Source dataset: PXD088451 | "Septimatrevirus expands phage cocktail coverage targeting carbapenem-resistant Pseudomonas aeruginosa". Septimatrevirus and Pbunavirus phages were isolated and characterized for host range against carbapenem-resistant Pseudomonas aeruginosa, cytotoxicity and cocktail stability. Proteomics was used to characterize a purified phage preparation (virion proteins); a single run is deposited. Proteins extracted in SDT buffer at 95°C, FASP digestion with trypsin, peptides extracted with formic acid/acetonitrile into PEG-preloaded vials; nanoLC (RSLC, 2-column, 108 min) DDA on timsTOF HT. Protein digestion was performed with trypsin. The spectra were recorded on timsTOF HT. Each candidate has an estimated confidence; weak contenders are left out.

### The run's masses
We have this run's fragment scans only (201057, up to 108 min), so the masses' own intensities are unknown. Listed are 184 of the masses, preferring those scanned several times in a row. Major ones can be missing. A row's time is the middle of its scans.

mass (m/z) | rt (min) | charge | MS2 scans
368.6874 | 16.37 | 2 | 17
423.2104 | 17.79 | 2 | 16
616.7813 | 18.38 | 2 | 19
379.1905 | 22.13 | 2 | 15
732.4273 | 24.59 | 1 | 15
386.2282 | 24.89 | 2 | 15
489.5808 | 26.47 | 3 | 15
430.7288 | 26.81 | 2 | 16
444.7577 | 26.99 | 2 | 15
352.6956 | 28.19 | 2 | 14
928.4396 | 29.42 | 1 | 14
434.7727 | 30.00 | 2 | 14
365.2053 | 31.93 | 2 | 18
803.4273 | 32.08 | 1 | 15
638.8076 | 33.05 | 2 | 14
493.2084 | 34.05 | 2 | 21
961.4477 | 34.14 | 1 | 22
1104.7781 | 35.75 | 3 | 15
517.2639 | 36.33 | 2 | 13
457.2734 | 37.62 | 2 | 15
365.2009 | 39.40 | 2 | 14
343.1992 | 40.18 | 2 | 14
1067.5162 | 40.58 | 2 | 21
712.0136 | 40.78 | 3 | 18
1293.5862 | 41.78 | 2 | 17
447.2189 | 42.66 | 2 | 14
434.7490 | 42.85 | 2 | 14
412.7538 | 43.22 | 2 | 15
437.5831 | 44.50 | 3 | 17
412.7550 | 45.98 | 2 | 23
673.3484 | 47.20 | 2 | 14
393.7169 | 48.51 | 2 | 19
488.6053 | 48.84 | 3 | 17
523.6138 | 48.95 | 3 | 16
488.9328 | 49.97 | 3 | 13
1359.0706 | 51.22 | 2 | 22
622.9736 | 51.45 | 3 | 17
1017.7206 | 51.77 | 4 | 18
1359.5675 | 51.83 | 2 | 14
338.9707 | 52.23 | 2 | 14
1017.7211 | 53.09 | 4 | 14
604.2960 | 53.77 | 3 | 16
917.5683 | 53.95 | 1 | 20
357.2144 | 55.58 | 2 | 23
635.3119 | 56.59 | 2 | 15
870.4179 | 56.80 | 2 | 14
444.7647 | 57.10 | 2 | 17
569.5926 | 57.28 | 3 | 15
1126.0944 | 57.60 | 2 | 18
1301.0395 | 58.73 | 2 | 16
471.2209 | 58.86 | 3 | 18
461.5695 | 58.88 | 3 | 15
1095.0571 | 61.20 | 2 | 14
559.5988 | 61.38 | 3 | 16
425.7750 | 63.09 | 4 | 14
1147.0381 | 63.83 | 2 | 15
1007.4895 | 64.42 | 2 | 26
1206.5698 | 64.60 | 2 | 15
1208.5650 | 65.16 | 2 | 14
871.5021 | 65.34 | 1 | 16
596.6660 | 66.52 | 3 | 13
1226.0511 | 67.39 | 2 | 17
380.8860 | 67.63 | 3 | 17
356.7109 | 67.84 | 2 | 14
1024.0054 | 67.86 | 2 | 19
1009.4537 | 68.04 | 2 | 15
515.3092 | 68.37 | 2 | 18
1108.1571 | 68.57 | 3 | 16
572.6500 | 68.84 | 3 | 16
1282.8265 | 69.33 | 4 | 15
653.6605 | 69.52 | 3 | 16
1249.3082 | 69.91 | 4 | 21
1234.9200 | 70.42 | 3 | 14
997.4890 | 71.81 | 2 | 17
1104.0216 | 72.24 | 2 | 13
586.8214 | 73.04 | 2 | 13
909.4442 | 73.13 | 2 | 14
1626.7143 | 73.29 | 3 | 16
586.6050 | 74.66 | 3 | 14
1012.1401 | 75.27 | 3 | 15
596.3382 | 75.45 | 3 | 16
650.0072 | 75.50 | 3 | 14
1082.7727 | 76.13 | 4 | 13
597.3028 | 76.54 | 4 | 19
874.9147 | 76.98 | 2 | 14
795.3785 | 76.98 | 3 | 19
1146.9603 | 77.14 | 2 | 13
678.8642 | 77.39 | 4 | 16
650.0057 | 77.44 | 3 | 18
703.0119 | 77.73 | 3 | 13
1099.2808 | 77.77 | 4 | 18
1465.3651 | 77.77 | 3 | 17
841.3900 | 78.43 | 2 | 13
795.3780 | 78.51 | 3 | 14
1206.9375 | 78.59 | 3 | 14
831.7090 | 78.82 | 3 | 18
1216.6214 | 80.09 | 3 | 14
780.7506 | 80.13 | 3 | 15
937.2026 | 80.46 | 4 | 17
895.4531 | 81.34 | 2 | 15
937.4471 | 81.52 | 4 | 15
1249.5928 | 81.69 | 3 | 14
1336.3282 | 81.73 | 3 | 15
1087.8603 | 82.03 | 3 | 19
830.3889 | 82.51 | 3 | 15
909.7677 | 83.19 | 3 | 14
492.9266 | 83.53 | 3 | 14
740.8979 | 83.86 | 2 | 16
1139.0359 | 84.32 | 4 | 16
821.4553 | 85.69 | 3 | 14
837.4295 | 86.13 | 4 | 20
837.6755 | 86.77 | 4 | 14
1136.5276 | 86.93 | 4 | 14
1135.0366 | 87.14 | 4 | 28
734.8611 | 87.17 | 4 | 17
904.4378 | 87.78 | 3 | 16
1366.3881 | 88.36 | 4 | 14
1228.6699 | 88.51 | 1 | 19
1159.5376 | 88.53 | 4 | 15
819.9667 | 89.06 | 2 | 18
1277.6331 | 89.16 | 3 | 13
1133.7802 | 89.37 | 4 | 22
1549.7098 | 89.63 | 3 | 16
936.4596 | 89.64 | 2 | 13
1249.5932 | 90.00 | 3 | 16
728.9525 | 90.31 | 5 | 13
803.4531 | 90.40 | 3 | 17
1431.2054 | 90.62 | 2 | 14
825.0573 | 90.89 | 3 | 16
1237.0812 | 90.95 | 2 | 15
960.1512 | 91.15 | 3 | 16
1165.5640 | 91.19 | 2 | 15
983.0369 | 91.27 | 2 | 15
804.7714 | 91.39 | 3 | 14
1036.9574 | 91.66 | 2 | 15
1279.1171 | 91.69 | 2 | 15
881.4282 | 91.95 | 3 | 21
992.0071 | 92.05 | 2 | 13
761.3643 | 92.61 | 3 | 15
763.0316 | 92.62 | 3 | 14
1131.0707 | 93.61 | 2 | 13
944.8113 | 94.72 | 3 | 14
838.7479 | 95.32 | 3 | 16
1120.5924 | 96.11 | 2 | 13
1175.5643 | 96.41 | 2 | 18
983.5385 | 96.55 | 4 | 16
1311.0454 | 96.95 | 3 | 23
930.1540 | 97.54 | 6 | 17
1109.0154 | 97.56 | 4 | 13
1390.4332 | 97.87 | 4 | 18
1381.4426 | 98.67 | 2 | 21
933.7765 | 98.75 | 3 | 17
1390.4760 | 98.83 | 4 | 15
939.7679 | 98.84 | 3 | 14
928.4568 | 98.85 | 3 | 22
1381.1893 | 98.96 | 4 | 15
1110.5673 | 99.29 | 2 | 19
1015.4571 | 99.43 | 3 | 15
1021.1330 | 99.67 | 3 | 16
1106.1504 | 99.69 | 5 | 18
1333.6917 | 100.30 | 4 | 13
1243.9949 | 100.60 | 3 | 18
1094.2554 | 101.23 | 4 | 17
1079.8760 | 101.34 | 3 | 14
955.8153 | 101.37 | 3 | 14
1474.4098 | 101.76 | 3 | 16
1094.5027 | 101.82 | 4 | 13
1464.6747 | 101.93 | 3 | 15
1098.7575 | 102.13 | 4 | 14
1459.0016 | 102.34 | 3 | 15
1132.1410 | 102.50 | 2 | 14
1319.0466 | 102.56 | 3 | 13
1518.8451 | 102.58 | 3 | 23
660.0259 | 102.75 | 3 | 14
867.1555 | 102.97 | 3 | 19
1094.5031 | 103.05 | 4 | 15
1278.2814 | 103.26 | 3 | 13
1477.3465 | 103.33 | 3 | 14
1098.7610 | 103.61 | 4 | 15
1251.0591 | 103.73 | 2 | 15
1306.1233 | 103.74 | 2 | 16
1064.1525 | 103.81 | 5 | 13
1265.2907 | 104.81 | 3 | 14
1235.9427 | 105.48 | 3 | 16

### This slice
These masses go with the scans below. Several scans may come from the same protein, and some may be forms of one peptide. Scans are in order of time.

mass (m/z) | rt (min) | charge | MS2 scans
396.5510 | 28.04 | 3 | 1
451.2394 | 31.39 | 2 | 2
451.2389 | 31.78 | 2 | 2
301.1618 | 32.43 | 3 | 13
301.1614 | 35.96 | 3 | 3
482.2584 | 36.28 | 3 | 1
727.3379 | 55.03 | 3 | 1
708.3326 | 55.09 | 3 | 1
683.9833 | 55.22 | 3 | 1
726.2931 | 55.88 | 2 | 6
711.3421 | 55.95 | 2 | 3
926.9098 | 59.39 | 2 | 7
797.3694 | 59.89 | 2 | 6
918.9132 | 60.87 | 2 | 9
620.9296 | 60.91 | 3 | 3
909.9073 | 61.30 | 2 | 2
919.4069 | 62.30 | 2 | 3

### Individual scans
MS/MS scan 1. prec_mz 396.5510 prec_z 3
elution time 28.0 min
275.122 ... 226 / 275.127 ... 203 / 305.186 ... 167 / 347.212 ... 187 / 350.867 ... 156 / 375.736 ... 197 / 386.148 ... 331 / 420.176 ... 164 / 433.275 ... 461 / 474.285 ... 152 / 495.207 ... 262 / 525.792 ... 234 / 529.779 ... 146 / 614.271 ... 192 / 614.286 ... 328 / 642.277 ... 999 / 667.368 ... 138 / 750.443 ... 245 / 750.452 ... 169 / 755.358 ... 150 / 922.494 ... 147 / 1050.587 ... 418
Sequences that fit:
- HHYGFIKGTK, 99%
Fragment annotation: 275.13 b2, 305.19 y3, 347.21 y6^2+, 375.74 y7^2+, 420.18 b3-H2O, 433.28 y4, 495.21 b4, 525.79 y9^2+, 614.29 a5, 642.28 b5, 750.45 y7, 755.36 b6, 1050.59 y9

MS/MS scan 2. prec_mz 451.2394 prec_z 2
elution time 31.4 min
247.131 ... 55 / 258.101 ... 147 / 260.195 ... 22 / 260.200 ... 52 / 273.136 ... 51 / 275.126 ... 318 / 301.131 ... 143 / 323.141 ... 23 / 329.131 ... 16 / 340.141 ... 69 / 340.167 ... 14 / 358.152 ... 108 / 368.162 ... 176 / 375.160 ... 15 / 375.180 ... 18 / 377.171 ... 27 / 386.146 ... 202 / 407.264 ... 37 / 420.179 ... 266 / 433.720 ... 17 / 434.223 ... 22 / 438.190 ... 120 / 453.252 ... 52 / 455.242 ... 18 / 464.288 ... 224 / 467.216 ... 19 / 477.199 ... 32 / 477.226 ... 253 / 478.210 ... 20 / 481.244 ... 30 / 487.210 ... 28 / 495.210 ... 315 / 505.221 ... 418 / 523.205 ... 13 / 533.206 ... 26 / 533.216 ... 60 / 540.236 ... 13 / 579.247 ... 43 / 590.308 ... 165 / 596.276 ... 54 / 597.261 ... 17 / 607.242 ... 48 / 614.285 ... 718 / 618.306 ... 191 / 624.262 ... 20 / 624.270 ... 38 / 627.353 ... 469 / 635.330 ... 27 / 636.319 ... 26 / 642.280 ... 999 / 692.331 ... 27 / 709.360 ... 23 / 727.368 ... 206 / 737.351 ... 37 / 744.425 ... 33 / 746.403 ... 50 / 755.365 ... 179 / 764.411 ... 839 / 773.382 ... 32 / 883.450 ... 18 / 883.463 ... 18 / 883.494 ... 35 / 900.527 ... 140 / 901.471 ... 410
Against scan 1, this peptide measures about 286.17 Da lighter. Recurring here: scan 1's b2, b4, b5 and b6. Shifted by that mass: scan 1's y7 to 464.29 (y4 here), y9 to 764.41 (y6 here).
Sequences that fit:
- HHYGFIK, 99%
Fragment annotation: 247.13 a2, 260.20 y2, 273.14 internal HY-CO, 275.13 b2, 301.13 internal HY, 358.15 internal HYG, 368.16 internal YGF, 407.26 y3, 420.18 b3-H2O, 438.19 b3, 464.29 y4, 467.22 a4, 477.20 b4-H2O, 481.24 internal YGFI, 495.21 b4, 505.22 internal HYGF, 614.29 a5, 624.27 b5-H2O, 627.35 y5, 642.28 b5, 727.37 a6, 737.35 b6-H2O, 755.37 b6, 764.41 y6, 901.47 p

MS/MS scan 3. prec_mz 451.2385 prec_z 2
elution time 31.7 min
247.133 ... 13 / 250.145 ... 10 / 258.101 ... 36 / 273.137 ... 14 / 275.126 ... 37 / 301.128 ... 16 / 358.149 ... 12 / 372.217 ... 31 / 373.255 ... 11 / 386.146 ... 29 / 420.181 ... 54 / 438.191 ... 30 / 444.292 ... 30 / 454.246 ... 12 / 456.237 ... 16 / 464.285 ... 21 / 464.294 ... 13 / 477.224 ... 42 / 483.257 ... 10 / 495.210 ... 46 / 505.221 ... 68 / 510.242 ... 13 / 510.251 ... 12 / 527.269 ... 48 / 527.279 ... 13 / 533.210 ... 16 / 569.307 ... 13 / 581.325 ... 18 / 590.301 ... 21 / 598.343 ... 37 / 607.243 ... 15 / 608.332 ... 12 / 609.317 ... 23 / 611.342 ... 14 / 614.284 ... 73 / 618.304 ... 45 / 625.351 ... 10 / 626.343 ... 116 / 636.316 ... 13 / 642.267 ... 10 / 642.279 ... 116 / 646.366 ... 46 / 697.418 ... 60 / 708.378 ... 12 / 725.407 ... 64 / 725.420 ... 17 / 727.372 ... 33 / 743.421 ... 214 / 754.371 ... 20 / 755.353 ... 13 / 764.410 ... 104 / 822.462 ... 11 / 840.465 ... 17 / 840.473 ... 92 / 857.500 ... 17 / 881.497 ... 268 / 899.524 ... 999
The same precursor as scan 2 and at about the same time. Recurring here: that scan's b2, b3, b4, b5, y4 and y6.
Sequences that fit:
- HHYGFIK, 90%
Fragment annotation: 247.13 a2, 275.13 b2, 420.18 b3-H2O, 438.19 b3, 464.29 y4, 495.21 b4, 614.28 a5, 642.28 b5, 764.41 y6

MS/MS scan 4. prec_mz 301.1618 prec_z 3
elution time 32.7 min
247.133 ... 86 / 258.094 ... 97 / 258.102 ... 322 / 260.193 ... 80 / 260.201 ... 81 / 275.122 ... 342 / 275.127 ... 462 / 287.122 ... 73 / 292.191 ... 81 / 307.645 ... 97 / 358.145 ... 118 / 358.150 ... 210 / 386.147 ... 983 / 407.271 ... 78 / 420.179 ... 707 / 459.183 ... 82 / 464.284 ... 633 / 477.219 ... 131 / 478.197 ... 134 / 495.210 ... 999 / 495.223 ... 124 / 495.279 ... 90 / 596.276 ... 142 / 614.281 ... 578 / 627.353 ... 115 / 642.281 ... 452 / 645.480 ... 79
The same neutral mass as scan 2, at another charge. Recurring here: scan 2's b2, b4, b5, y2, y3, y4 and y5.
Sequences that fit:
- HHYGFIK, 95%
Fragment annotation: 247.13 a2, 260.19 y2, 275.13 b2, 358.15 internal HYG, 407.27 y3, 420.18 b3-H2O, 464.28 y4, 495.21 b4, 614.28 a5, 627.35 y5, 642.28 b5

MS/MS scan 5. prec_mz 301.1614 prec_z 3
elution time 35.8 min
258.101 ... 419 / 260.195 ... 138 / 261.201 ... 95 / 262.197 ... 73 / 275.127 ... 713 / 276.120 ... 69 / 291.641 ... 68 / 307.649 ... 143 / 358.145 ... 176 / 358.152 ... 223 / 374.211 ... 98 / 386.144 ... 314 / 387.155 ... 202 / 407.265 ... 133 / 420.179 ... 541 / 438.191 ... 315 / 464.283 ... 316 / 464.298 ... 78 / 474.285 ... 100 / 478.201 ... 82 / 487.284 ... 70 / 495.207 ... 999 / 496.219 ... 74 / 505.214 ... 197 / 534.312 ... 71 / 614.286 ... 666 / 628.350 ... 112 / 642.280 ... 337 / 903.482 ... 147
Same neutral mass as scan 3, at another charge, but 4 min later. Shared peaks include that scan's b2, b3, b4, b5 and y4.
Sequences that fit:
- HHYGFIK, 90%
Fragment annotation: 260.20 y2, 275.13 b2, 358.15 internal HYG, 407.27 y3, 420.18 b3-H2O, 438.19 b3, 464.28 y4, 495.21 b4, 614.29 a5, 642.28 b5

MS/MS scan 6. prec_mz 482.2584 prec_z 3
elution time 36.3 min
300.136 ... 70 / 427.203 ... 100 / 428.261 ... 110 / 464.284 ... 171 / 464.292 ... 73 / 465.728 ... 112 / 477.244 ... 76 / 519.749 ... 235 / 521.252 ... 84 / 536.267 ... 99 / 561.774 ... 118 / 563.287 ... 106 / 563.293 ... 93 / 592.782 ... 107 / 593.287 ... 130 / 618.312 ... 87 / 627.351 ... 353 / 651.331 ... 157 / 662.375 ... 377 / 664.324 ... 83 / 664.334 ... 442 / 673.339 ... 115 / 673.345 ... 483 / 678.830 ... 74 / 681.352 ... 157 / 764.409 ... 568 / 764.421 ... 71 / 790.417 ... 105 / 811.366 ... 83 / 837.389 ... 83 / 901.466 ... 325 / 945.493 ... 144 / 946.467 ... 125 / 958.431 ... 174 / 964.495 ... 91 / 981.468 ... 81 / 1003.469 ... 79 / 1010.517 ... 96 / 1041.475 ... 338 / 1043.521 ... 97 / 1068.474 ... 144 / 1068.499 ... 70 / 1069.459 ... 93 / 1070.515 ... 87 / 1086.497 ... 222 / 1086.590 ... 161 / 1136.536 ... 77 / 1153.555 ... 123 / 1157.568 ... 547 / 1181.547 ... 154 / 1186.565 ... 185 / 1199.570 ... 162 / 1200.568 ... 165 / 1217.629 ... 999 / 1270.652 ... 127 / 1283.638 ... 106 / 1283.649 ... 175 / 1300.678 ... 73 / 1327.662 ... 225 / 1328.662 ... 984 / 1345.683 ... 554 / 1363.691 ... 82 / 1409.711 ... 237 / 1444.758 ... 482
Compared with scan 2, this peptide measures about 543.29 Da heavier. The peaks in common include scan 2's y4, y5 and y6. Shifted by that mass: scan 2's b3 to 981.47 (b7 here).
Sequences that fit:
- VQMK(+57.02)HHYGFIK, 70%
Fragment annotation: 464.28 y4, 519.75 b8^2+, 593.29 b9^2+, 627.35 y5, 664.32 b5-NH3, 673.35 y10^2+, 681.35 b5, 764.41 y6, 901.47 y7, 981.47 b7, 1086.59 y8, 1217.63 y9, 1328.66 y10-NH3, 1345.68 y10, 1444.76 p

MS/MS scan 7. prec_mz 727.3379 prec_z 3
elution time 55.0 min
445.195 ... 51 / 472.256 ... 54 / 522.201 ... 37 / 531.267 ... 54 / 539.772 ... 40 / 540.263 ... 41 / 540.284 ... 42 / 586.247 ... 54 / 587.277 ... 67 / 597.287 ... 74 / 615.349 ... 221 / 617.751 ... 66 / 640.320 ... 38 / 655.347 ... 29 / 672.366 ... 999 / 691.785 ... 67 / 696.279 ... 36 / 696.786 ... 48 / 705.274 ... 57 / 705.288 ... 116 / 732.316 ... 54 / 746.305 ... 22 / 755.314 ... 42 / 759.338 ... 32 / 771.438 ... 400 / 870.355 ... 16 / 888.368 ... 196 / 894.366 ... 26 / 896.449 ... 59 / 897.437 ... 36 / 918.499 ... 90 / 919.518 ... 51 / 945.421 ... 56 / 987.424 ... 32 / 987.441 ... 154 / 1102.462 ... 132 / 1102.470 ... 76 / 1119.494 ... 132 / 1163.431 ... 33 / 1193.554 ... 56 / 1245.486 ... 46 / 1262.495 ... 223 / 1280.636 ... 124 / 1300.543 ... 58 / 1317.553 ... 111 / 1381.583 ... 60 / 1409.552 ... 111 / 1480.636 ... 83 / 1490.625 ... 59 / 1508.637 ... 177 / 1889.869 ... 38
Sequences that fit:
- GTK(+57.02)GADGDEVDC(+57.02)FVGPNLGSK, 65%
Fragment annotation: 472.26 b5, 522.20 internal VDC(+57.02)F, 531.27 y10-NH3^2+, 539.77 y10^2+, 587.28 b6, 597.29 y11^2+, 615.35 y6, 655.35 y7-NH3, 672.37 y7, 696.28 b13-H2O^2+, 696.79 b13-NH3^2+, 705.29 b13^2+, 746.31 b14-NH3^2+, 759.34 b8, 771.44 y8, 870.36 b9-H2O, 888.37 b9, 918.50 y9, 945.42 b18^2+, 987.44 b10, 1102.46 b11, 1193.55 y11, 1245.49 b12-NH3, 1262.50 b12, 1409.55 b13, 1480.64 a14, 1490.63 b14-H2O, 1508.64 b14, 1889.87 b18

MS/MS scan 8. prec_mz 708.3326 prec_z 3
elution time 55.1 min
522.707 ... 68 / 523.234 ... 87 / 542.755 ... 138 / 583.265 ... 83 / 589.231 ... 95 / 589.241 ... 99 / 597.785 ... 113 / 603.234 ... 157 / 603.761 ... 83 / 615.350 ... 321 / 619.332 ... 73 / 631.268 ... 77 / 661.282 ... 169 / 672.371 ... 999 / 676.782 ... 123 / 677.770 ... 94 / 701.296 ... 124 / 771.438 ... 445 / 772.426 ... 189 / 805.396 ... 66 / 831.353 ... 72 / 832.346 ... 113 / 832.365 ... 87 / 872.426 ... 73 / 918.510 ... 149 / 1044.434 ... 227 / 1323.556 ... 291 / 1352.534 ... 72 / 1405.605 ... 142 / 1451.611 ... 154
Sequences that fit:
- GTKGADGDEVDC(+57.02)FVGPNLGSK, 90%
Fragment annotation: 523.23 b11^2+, 603.23 b12^2+, 615.35 y6, 672.37 y7, 676.78 b13^2+, 771.44 y8, 831.35 b9, 918.51 y9, 1352.53 b13, 1451.61 b14

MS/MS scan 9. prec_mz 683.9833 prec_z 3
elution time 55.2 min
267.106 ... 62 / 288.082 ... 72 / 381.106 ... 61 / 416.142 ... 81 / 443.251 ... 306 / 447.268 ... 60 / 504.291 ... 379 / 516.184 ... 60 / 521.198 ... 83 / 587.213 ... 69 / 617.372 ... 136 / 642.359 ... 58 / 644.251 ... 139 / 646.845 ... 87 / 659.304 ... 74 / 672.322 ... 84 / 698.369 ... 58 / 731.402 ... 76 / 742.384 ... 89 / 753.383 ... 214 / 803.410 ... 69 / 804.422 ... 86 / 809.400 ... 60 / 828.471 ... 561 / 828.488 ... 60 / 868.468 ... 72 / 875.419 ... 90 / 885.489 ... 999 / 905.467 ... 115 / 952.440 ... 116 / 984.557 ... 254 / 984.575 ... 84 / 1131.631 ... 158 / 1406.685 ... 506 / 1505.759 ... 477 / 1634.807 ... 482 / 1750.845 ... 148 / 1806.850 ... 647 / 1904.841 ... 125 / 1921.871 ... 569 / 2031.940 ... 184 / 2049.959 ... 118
Sequences that fit:
- GADGDEVDC(+57.02)FVGPNLGSK(+57.02)R, 70%
Fragment annotation: 288.08 internal DGD, 416.14 b5, 443.25 y8^2+, 447.27 y3, 504.29 y4, 617.37 y5, 644.25 b7, 753.38 y13^2+, 809.40 y14-NH3^2+, 828.47 y7, 868.47 y8-NH3, 875.42 y15^2+, 885.49 y8, 952.44 y17-H2O^2+, 984.56 y9, 1131.63 y10, 1406.69 y12, 1505.76 y13, 1634.81 y14, 1806.85 y16, 1904.84 y17-NH3, 1921.87 y17

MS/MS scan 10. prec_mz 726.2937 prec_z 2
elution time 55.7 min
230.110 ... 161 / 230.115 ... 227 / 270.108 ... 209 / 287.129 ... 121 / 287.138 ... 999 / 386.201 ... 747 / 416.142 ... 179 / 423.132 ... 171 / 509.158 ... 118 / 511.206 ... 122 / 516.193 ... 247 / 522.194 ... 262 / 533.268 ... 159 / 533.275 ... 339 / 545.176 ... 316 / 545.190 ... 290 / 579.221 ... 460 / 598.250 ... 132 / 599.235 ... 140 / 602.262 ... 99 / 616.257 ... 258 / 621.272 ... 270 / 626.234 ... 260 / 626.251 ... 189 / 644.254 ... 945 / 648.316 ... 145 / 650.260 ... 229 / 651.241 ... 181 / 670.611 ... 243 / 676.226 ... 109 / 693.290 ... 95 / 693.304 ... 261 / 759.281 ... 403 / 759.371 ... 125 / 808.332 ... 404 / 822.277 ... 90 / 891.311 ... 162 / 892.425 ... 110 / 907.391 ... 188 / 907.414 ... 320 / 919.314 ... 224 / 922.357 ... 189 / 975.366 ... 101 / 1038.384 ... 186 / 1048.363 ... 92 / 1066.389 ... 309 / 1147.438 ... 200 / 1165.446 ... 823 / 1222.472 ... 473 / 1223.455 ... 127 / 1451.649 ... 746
Sequences that fit:
- GADGDEVDC(+57.02)FVGPN, 99%
Fragment annotation: 230.12 y2, 270.11 y3-NH3, 287.14 y3, 386.20 y4, 416.14 b5, 423.13 internal DC(+57.02)F, 533.28 y5, 545.19 b6, 616.26 a7, 626.23 b7-H2O, 644.25 b7, 693.30 y6, 759.28 b8, 808.33 y7, 907.39 y8, 919.31 b9, 1038.38 a10, 1048.36 b10-H2O, 1066.39 b10, 1147.44 b11-H2O, 1165.45 b11, 1222.47 b12

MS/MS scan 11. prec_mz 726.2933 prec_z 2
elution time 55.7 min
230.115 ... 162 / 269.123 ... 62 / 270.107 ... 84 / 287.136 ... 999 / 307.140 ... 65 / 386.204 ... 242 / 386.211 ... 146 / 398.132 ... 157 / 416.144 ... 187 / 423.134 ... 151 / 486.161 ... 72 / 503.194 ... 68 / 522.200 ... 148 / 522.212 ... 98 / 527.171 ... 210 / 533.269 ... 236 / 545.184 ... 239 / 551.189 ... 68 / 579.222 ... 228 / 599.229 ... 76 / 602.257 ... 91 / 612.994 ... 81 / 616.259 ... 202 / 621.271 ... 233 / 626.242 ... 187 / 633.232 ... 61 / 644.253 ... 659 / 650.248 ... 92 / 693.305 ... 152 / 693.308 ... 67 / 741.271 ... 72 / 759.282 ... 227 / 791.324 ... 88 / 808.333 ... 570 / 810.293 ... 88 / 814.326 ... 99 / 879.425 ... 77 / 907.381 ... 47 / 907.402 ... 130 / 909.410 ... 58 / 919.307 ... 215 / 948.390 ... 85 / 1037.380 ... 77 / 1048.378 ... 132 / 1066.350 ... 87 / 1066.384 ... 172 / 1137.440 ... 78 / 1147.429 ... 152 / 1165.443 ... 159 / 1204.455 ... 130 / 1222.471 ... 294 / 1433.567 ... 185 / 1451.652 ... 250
The same precursor as scan 10 and at about the same time. Shared peaks include that scan's b12, y2, y3, y4, y5, y6, y7 and y8.
Sequences that fit:
- GADGDEVDC(+57.02)FVGPN, 99%
Fragment annotation: 230.12 y2, 269.12 y3-H2O, 270.11 y3-NH3, 287.14 y3, 386.20 y4, 398.13 b5-H2O, 416.14 b5, 423.13 internal DC(+57.02)F, 522.20 internal VDC(+57.02)F, 527.17 b6-H2O, 533.27 y5, 545.18 b6, 616.26 a7, 626.24 b7-H2O, 644.25 b7, 693.31 y6, 741.27 b8-H2O, 759.28 b8, 808.33 y7, 907.40 y8, 919.31 b9, 1048.38 b10-H2O, 1066.38 b10, 1147.43 b11-H2O, 1165.44 b11, 1204.46 b12-H2O, 1222.47 b12

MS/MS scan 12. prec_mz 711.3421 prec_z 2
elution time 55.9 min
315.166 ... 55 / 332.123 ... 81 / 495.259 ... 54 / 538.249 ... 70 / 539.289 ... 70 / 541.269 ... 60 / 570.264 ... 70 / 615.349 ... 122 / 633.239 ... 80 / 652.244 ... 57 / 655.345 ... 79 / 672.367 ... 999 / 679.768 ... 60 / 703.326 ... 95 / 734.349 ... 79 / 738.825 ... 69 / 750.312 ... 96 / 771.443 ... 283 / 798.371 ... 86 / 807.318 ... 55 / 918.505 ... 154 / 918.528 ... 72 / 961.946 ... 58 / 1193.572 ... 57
Relative to scan 8, the neutral mass is about 701.31 Da lighter. The peaks in common include that scan's y6, y7, y8 and y9. Shifted by that mass: that scan's b14 to 750.31 (b6 here).
Sequences that fit:
- EVDC(+57.02)FVGPNLGSK, 90%
Fragment annotation: 615.35 y6, 633.24 b5-H2O, 655.35 y7-NH3, 672.37 y7, 750.31 b6, 771.44 y8, 807.32 b7, 918.51 y9, 1193.57 y11

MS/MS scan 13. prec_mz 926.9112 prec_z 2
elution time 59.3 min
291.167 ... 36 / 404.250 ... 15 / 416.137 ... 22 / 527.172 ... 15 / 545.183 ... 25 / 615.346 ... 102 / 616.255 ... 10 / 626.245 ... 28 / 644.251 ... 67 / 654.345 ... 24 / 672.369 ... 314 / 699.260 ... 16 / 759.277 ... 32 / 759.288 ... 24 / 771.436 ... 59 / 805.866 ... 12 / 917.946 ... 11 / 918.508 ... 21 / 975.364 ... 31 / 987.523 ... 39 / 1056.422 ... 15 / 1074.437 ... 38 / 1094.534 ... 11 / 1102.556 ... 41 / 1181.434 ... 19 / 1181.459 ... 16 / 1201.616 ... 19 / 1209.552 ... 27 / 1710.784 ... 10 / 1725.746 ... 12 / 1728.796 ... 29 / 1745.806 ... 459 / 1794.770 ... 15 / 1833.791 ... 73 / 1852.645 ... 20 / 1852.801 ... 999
Sequences that fit: not identified

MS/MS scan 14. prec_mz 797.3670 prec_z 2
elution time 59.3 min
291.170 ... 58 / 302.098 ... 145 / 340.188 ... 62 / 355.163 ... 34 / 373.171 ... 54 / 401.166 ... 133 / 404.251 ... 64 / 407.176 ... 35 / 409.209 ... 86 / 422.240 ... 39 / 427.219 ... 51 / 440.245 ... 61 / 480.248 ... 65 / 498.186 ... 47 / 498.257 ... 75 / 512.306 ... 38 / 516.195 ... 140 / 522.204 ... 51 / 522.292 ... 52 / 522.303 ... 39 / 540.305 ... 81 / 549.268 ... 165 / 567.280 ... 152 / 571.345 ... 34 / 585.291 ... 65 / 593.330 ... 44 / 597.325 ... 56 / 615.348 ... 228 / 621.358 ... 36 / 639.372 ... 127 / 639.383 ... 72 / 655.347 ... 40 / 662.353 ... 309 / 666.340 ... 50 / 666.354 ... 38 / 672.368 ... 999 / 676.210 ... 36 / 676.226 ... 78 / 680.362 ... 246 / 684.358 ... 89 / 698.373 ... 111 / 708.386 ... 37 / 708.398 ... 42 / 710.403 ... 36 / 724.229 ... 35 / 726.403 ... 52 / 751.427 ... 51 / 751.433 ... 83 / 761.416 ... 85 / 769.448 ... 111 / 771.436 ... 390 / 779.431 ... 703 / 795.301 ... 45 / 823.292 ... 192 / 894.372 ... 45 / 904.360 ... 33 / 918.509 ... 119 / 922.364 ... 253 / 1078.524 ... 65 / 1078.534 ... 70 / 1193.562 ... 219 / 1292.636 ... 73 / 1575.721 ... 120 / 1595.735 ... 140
Compared with scan 12, the neutral mass is about 172.05 Da heavier. The peaks in common include scan 12's y6, y7, y8, y9 and y11. Shifted by that mass: scan 12's b6 to 922.36 (b8 here).
Sequences that fit:
- GDEVDC(+57.02)FVGPNLGSK, 99%
Fragment annotation: 291.17 y3, 302.10 b3, 373.17 a4, 401.17 b4, 404.25 y4, 407.18 internal C(+57.02)FV, 498.19 b5-H2O, 516.20 b5, 522.20 internal VDC(+57.02)F, 615.35 y6, 655.35 y7-NH3, 672.37 y7, 676.23 b6, 771.44 y8, 795.30 a7, 823.29 b7, 894.37 a8, 904.36 b8-H2O, 918.51 y9, 922.36 b8, 1078.53 y10, 1193.56 y11, 1292.64 y12

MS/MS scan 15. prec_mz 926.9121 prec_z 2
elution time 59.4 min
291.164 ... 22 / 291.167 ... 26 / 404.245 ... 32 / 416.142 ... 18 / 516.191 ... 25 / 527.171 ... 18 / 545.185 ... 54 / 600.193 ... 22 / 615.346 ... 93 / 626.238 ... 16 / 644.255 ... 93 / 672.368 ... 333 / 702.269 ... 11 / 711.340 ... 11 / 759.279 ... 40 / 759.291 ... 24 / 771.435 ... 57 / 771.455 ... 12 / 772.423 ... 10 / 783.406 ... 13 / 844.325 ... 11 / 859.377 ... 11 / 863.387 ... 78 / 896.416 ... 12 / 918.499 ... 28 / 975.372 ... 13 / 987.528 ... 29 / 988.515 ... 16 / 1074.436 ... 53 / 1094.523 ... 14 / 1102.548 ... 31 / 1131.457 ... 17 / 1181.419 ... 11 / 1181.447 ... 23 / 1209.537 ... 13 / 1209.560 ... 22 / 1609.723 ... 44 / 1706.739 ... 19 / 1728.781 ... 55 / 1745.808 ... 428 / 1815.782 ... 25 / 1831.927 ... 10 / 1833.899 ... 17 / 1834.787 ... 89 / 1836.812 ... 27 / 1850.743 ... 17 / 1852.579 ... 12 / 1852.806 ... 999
Sequences that fit: not identified

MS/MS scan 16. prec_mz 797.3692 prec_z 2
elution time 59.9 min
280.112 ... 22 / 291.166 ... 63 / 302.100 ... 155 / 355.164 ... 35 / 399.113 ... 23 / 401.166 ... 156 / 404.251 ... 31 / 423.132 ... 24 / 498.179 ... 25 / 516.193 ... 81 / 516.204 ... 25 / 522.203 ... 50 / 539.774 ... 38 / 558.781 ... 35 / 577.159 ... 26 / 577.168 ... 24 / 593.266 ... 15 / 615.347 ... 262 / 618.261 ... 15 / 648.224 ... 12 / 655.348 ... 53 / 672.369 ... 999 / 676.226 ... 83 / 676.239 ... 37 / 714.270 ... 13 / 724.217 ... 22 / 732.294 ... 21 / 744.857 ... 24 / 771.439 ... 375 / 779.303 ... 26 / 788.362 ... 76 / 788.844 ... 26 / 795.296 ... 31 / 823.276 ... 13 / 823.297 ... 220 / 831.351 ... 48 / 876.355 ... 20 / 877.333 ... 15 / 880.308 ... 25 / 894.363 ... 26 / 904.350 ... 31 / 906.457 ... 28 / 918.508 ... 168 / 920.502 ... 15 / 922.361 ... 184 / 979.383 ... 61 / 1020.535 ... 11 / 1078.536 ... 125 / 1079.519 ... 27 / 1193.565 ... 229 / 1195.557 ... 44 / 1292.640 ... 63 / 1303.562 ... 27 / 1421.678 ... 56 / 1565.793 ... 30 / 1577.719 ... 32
Same precursor as scan 14. Recurring here: that scan's y4, y6, y7, y8, y9, y10, y11 and y12.
Sequences that fit:
- GDEVDC(+57.02)FVGPNLGSK, 99%
Fragment annotation: 291.17 y3, 302.10 b3, 401.17 b4, 404.25 y4, 423.13 internal DC(+57.02)F, 498.18 b5-H2O, 516.19 b5, 522.20 internal VDC(+57.02)F, 539.77 y10^2+, 615.35 y6, 655.35 y7-NH3, 672.37 y7, 676.23 b6, 771.44 y8, 788.36 p-H2O^2+, 788.84 p-NH3^2+, 795.30 a7, 823.30 b7, 894.36 a8, 904.35 b8-H2O, 918.51 y9, 922.36 b8, 979.38 b9, 1078.54 y10, 1193.57 y11, 1292.64 y12, 1303.56 b12, 1421.68 y13

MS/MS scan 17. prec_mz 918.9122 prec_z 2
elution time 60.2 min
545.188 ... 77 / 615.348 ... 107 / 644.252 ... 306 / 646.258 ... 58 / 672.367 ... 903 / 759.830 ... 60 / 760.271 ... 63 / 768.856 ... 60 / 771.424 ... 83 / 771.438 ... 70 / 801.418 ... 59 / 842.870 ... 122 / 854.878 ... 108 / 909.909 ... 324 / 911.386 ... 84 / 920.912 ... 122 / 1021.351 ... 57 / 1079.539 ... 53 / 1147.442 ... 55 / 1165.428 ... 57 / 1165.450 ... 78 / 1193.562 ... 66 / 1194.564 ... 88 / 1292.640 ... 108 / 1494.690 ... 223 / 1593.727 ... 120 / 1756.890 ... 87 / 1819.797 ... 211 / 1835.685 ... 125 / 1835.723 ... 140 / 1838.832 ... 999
Against scan 16, the neutral mass is about 243.09 Da heavier. Recurring here: scan 16's y6, y7, y8, y11 and y12. Shifted by that mass: scan 16's b3 to 545.19 (b6 here), b4 to 644.25 (b7 here), b8 to 1165.45 (b11 here).
Sequences that fit:
- GADGDEVDC(+57.02)FVGPNLGSK, 90%
Fragment annotation: 545.19 b6, 615.35 y6, 644.25 b7, 672.37 y7, 768.86 y14^2+, 771.44 y8, 854.88 y16^2+, 909.91 p-H2O^2+, 1147.44 b11-H2O, 1165.45 b11, 1193.56 y11, 1194.56 y11 iso1, 1292.64 y12, 1593.73 y15

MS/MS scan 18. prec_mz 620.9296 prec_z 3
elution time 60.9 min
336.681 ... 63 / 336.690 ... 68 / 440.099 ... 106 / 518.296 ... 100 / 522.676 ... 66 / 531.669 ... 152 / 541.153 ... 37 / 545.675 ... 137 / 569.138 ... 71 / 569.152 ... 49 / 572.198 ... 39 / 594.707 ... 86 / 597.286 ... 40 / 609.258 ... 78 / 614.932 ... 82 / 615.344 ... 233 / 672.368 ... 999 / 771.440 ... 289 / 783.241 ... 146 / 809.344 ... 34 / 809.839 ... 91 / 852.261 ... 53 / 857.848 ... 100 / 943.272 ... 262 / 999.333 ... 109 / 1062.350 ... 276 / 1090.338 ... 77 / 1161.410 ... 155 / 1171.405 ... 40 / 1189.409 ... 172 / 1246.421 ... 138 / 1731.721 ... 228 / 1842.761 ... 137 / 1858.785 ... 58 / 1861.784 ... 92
Compared with scan 17, the neutral mass is about 23.96 Da heavier. The peaks in common include scan 17's y6, y7 and y8. Moved by the same mass: that scan's b6 to 569.14, b11 to 1189.41.
Sequences that fit:
- GADGDEVDC(+57.02)FVGPNLGSK with an aluminium ion in place of three protons (+23.958 Da); the site is not settled, 90%
Fragment annotation: 336.69 y7^2+, 440.10 b5, 518.30 y5, 569.14 b6, 597.29 y11^2+, 614.93 p-H2O^3+, 615.34 y6, 672.37 y7, 771.44 y8, 783.24 b8, 809.34 y15^2+, 857.85 y16-H2O^2+, 943.27 b9, 1062.35 a10, 1090.34 b10, 1161.41 a11, 1171.41 b11-H2O, 1189.41 b11, 1246.42 b12

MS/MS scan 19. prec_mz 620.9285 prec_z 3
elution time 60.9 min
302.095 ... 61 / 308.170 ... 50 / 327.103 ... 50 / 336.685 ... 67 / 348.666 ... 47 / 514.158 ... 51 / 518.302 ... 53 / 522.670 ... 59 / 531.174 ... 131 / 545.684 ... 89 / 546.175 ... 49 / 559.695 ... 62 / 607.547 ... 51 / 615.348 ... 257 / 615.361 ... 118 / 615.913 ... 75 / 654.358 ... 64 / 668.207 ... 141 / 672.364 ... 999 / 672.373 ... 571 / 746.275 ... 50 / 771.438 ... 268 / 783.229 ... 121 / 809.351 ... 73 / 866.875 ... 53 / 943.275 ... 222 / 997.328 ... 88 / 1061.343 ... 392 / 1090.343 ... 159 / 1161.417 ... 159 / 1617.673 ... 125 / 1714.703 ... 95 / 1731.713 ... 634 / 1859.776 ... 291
Sequences that fit:
- GADGDEVDC(+57.02)FVGPNLGSK plus an aluminium ion in place of three protons (+23.958 Da), site not determined, 40%
Fragment annotation: 336.69 y7^2+, 518.30 y5, 615.35 y6, 654.36 y7-H2O, 668.21 b7, 672.36 y7, 771.44 y8, 783.23 b8, 809.35 y15^2+, 943.28 b9, 1090.34 b10, 1617.67 y15, 1714.70 y16-H2O

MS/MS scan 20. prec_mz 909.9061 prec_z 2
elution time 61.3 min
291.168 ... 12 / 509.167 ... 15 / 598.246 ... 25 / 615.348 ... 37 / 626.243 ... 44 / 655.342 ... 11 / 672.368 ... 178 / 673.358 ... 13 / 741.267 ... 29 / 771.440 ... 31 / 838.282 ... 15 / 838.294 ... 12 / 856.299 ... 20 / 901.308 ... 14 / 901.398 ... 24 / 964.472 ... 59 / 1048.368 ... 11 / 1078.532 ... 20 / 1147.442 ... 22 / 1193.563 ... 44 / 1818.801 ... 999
Sequences that fit:
- GAD(-18.01)GDEVDC(+57.02)FVGPNLGSK, 15%
- GADGD(-18.01)EVDC(+57.02)FVGPNLGSK, 15%
- GADGDE(-18.01)VDC(+57.02)FVGPNLGSK, 10%
Localization is not certain.
Fragment annotation (best match): 291.17 y3, 509.17 b6-H2O, 598.25 a7, 615.35 y6, 626.24 b7, 655.34 y7-NH3, 672.37 y7, 741.27 b8, 771.44 y8, 901.31 b9, 901.40 p-NH3^2+, 1048.37 b10, 1078.53 y10, 1147.44 b11, 1193.56 y11, 1818.80 p

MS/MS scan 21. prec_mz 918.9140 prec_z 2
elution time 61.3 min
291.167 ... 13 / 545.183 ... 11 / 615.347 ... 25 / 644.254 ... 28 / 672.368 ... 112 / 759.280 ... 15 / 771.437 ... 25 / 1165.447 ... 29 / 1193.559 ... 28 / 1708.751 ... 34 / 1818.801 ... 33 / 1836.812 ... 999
Same precursor as scan 17. The peaks in common include scan 17's b6, b7, b11, y6, y7, y8 and y11.
Sequences that fit:
- GADGDEVDC(+57.02)FVGPNLGSK, 90%
Fragment annotation: 291.17 y3, 545.18 b6, 615.35 y6, 644.25 b7, 672.37 y7, 759.28 b8, 771.44 y8, 1165.45 b11, 1193.56 y11, 1708.75 y16, 1836.81 p

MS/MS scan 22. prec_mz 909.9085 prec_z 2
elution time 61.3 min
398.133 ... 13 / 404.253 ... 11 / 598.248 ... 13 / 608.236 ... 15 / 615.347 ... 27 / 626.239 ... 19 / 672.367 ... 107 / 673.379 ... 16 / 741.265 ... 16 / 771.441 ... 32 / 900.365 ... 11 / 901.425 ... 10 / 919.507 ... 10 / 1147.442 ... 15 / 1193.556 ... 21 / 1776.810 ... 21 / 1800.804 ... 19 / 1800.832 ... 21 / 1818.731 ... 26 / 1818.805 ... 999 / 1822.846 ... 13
Sequences that fit:
- GAD(-18.01)GDEVDC(+57.02)FVGPNLGSK, 15%
- GADGD(-18.01)EVDC(+57.02)FVGPNLGSK, 15%
Localization is not certain.
Fragment annotation (best match): 398.13 b5, 404.25 y4, 598.25 a7, 608.24 b7-H2O, 615.35 y6, 626.24 b7, 672.37 y7, 741.27 b8, 771.44 y8, 1147.44 b11, 1193.56 y11, 1818.81 p

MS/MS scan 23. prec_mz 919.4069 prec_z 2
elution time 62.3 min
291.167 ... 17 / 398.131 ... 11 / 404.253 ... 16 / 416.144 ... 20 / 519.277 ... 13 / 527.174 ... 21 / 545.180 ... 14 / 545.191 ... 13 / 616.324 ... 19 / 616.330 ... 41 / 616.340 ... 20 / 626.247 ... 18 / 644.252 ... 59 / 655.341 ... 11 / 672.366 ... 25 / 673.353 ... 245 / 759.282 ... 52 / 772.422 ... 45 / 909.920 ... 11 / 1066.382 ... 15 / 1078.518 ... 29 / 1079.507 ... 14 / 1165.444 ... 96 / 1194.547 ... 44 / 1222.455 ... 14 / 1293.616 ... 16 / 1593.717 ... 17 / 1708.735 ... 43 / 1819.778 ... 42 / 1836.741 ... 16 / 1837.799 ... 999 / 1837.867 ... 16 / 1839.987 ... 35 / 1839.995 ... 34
Compared with scan 21, this peptide measures about 0.99 Da heavier. The peaks in common include that scan's b6, b7, b8, b11 and y3. Moved by the same mass: scan 21's y6 to 616.33, y7 to 673.35, y8 to 772.42, y11 to 1194.55.
Sequences that fit:
- GADGDEVDC(+57.02)FVGPN(+0.98)LGSK, 99%
Fragment annotation: 291.17 y3, 398.13 b5-H2O, 404.25 y4, 416.14 b5, 519.28 y5, 527.17 b6-H2O, 545.18 b6, 616.33 y6, 626.25 b7-H2O, 644.25 b7, 655.34 y7-H2O, 673.35 y7, 759.28 b8, 772.42 y8, 1066.38 b10, 1079.51 y10, 1165.44 b11, 1194.55 y11, 1222.46 b12, 1293.62 y12, 1837.80 p

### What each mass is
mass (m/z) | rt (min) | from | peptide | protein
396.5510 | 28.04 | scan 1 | HHYGFIKGTK | Uncharacterized protein (A0A6M4B9T0)
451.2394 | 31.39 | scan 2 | HHYGFIK | Uncharacterized protein (A0A6M4B9T0)
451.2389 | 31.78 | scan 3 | HHYGFIK | Uncharacterized protein (A0A6M4B9T0)
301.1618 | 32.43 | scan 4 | HHYGFIK | Uncharacterized protein (A0A6M4B9T0)
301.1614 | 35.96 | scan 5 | HHYGFIK | Uncharacterized protein (A0A6M4B9T0)
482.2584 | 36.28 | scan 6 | VQMK(+57.02)HHYGFIK (uncertain) | Uncharacterized protein (A0A6M4B9T0), if the peptide is right
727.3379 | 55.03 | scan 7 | GTK(+57.02)GADGDEVDC(+57.02)FVGPNLGSK (uncertain) | Uncharacterized protein (A0A6M4B9T0), if the peptide is right
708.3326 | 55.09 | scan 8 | GTKGADGDEVDC(+57.02)FVGPNLGSK | Uncharacterized protein (A0A6M4B9T0)
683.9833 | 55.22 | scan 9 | GADGDEVDC(+57.02)FVGPNLGSK(+57.02)R (uncertain) | Uncharacterized protein (A0A6M4B9T0), if the peptide is right
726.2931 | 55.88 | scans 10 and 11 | GADGDEVDC(+57.02)FVGPN | Uncharacterized protein (A0A6M4B9T0)
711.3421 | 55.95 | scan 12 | EVDC(+57.02)FVGPNLGSK | Uncharacterized protein (A0A6M4B9T0)
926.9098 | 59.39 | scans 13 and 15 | unknown | -
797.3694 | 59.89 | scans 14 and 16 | GDEVDC(+57.02)FVGPNLGSK | Uncharacterized protein (A0A6M4B9T0)
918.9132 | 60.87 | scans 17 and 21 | GADGDEVDC(+57.02)FVGPNLGSK | Uncharacterized protein (A0A6M4B9T0)
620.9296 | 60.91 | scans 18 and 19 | GADGDEVDC(+57.02)FVGPNLGSK and an aluminium ion in place of three protons (+23.958 Da), position not fixed by the fragments | Uncharacterized protein (A0A6M4B9T0)
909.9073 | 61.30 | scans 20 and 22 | GAD(-18.01)GDEVDC(+57.02)FVGPNLGSK (only a guess) | Uncharacterized protein (A0A6M4B9T0), if the peptide is right
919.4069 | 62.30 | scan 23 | GADGDEVDC(+57.02)FVGPN(+0.98)LGSK | Uncharacterized protein (A0A6M4B9T0)

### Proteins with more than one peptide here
- Scans 1, 2, 3, 4, 5, 8, 10, 11, 12, 14, 16, 17, 18, 21 and 23: 7 peptides of Uncharacterized protein (A0A6M4B9T0, Pseudomonas phage Epa15). These scans cover residues 667-694 of its 765 residues. Scans 6, 7, 9, 19, 20 and 22 may belong here too.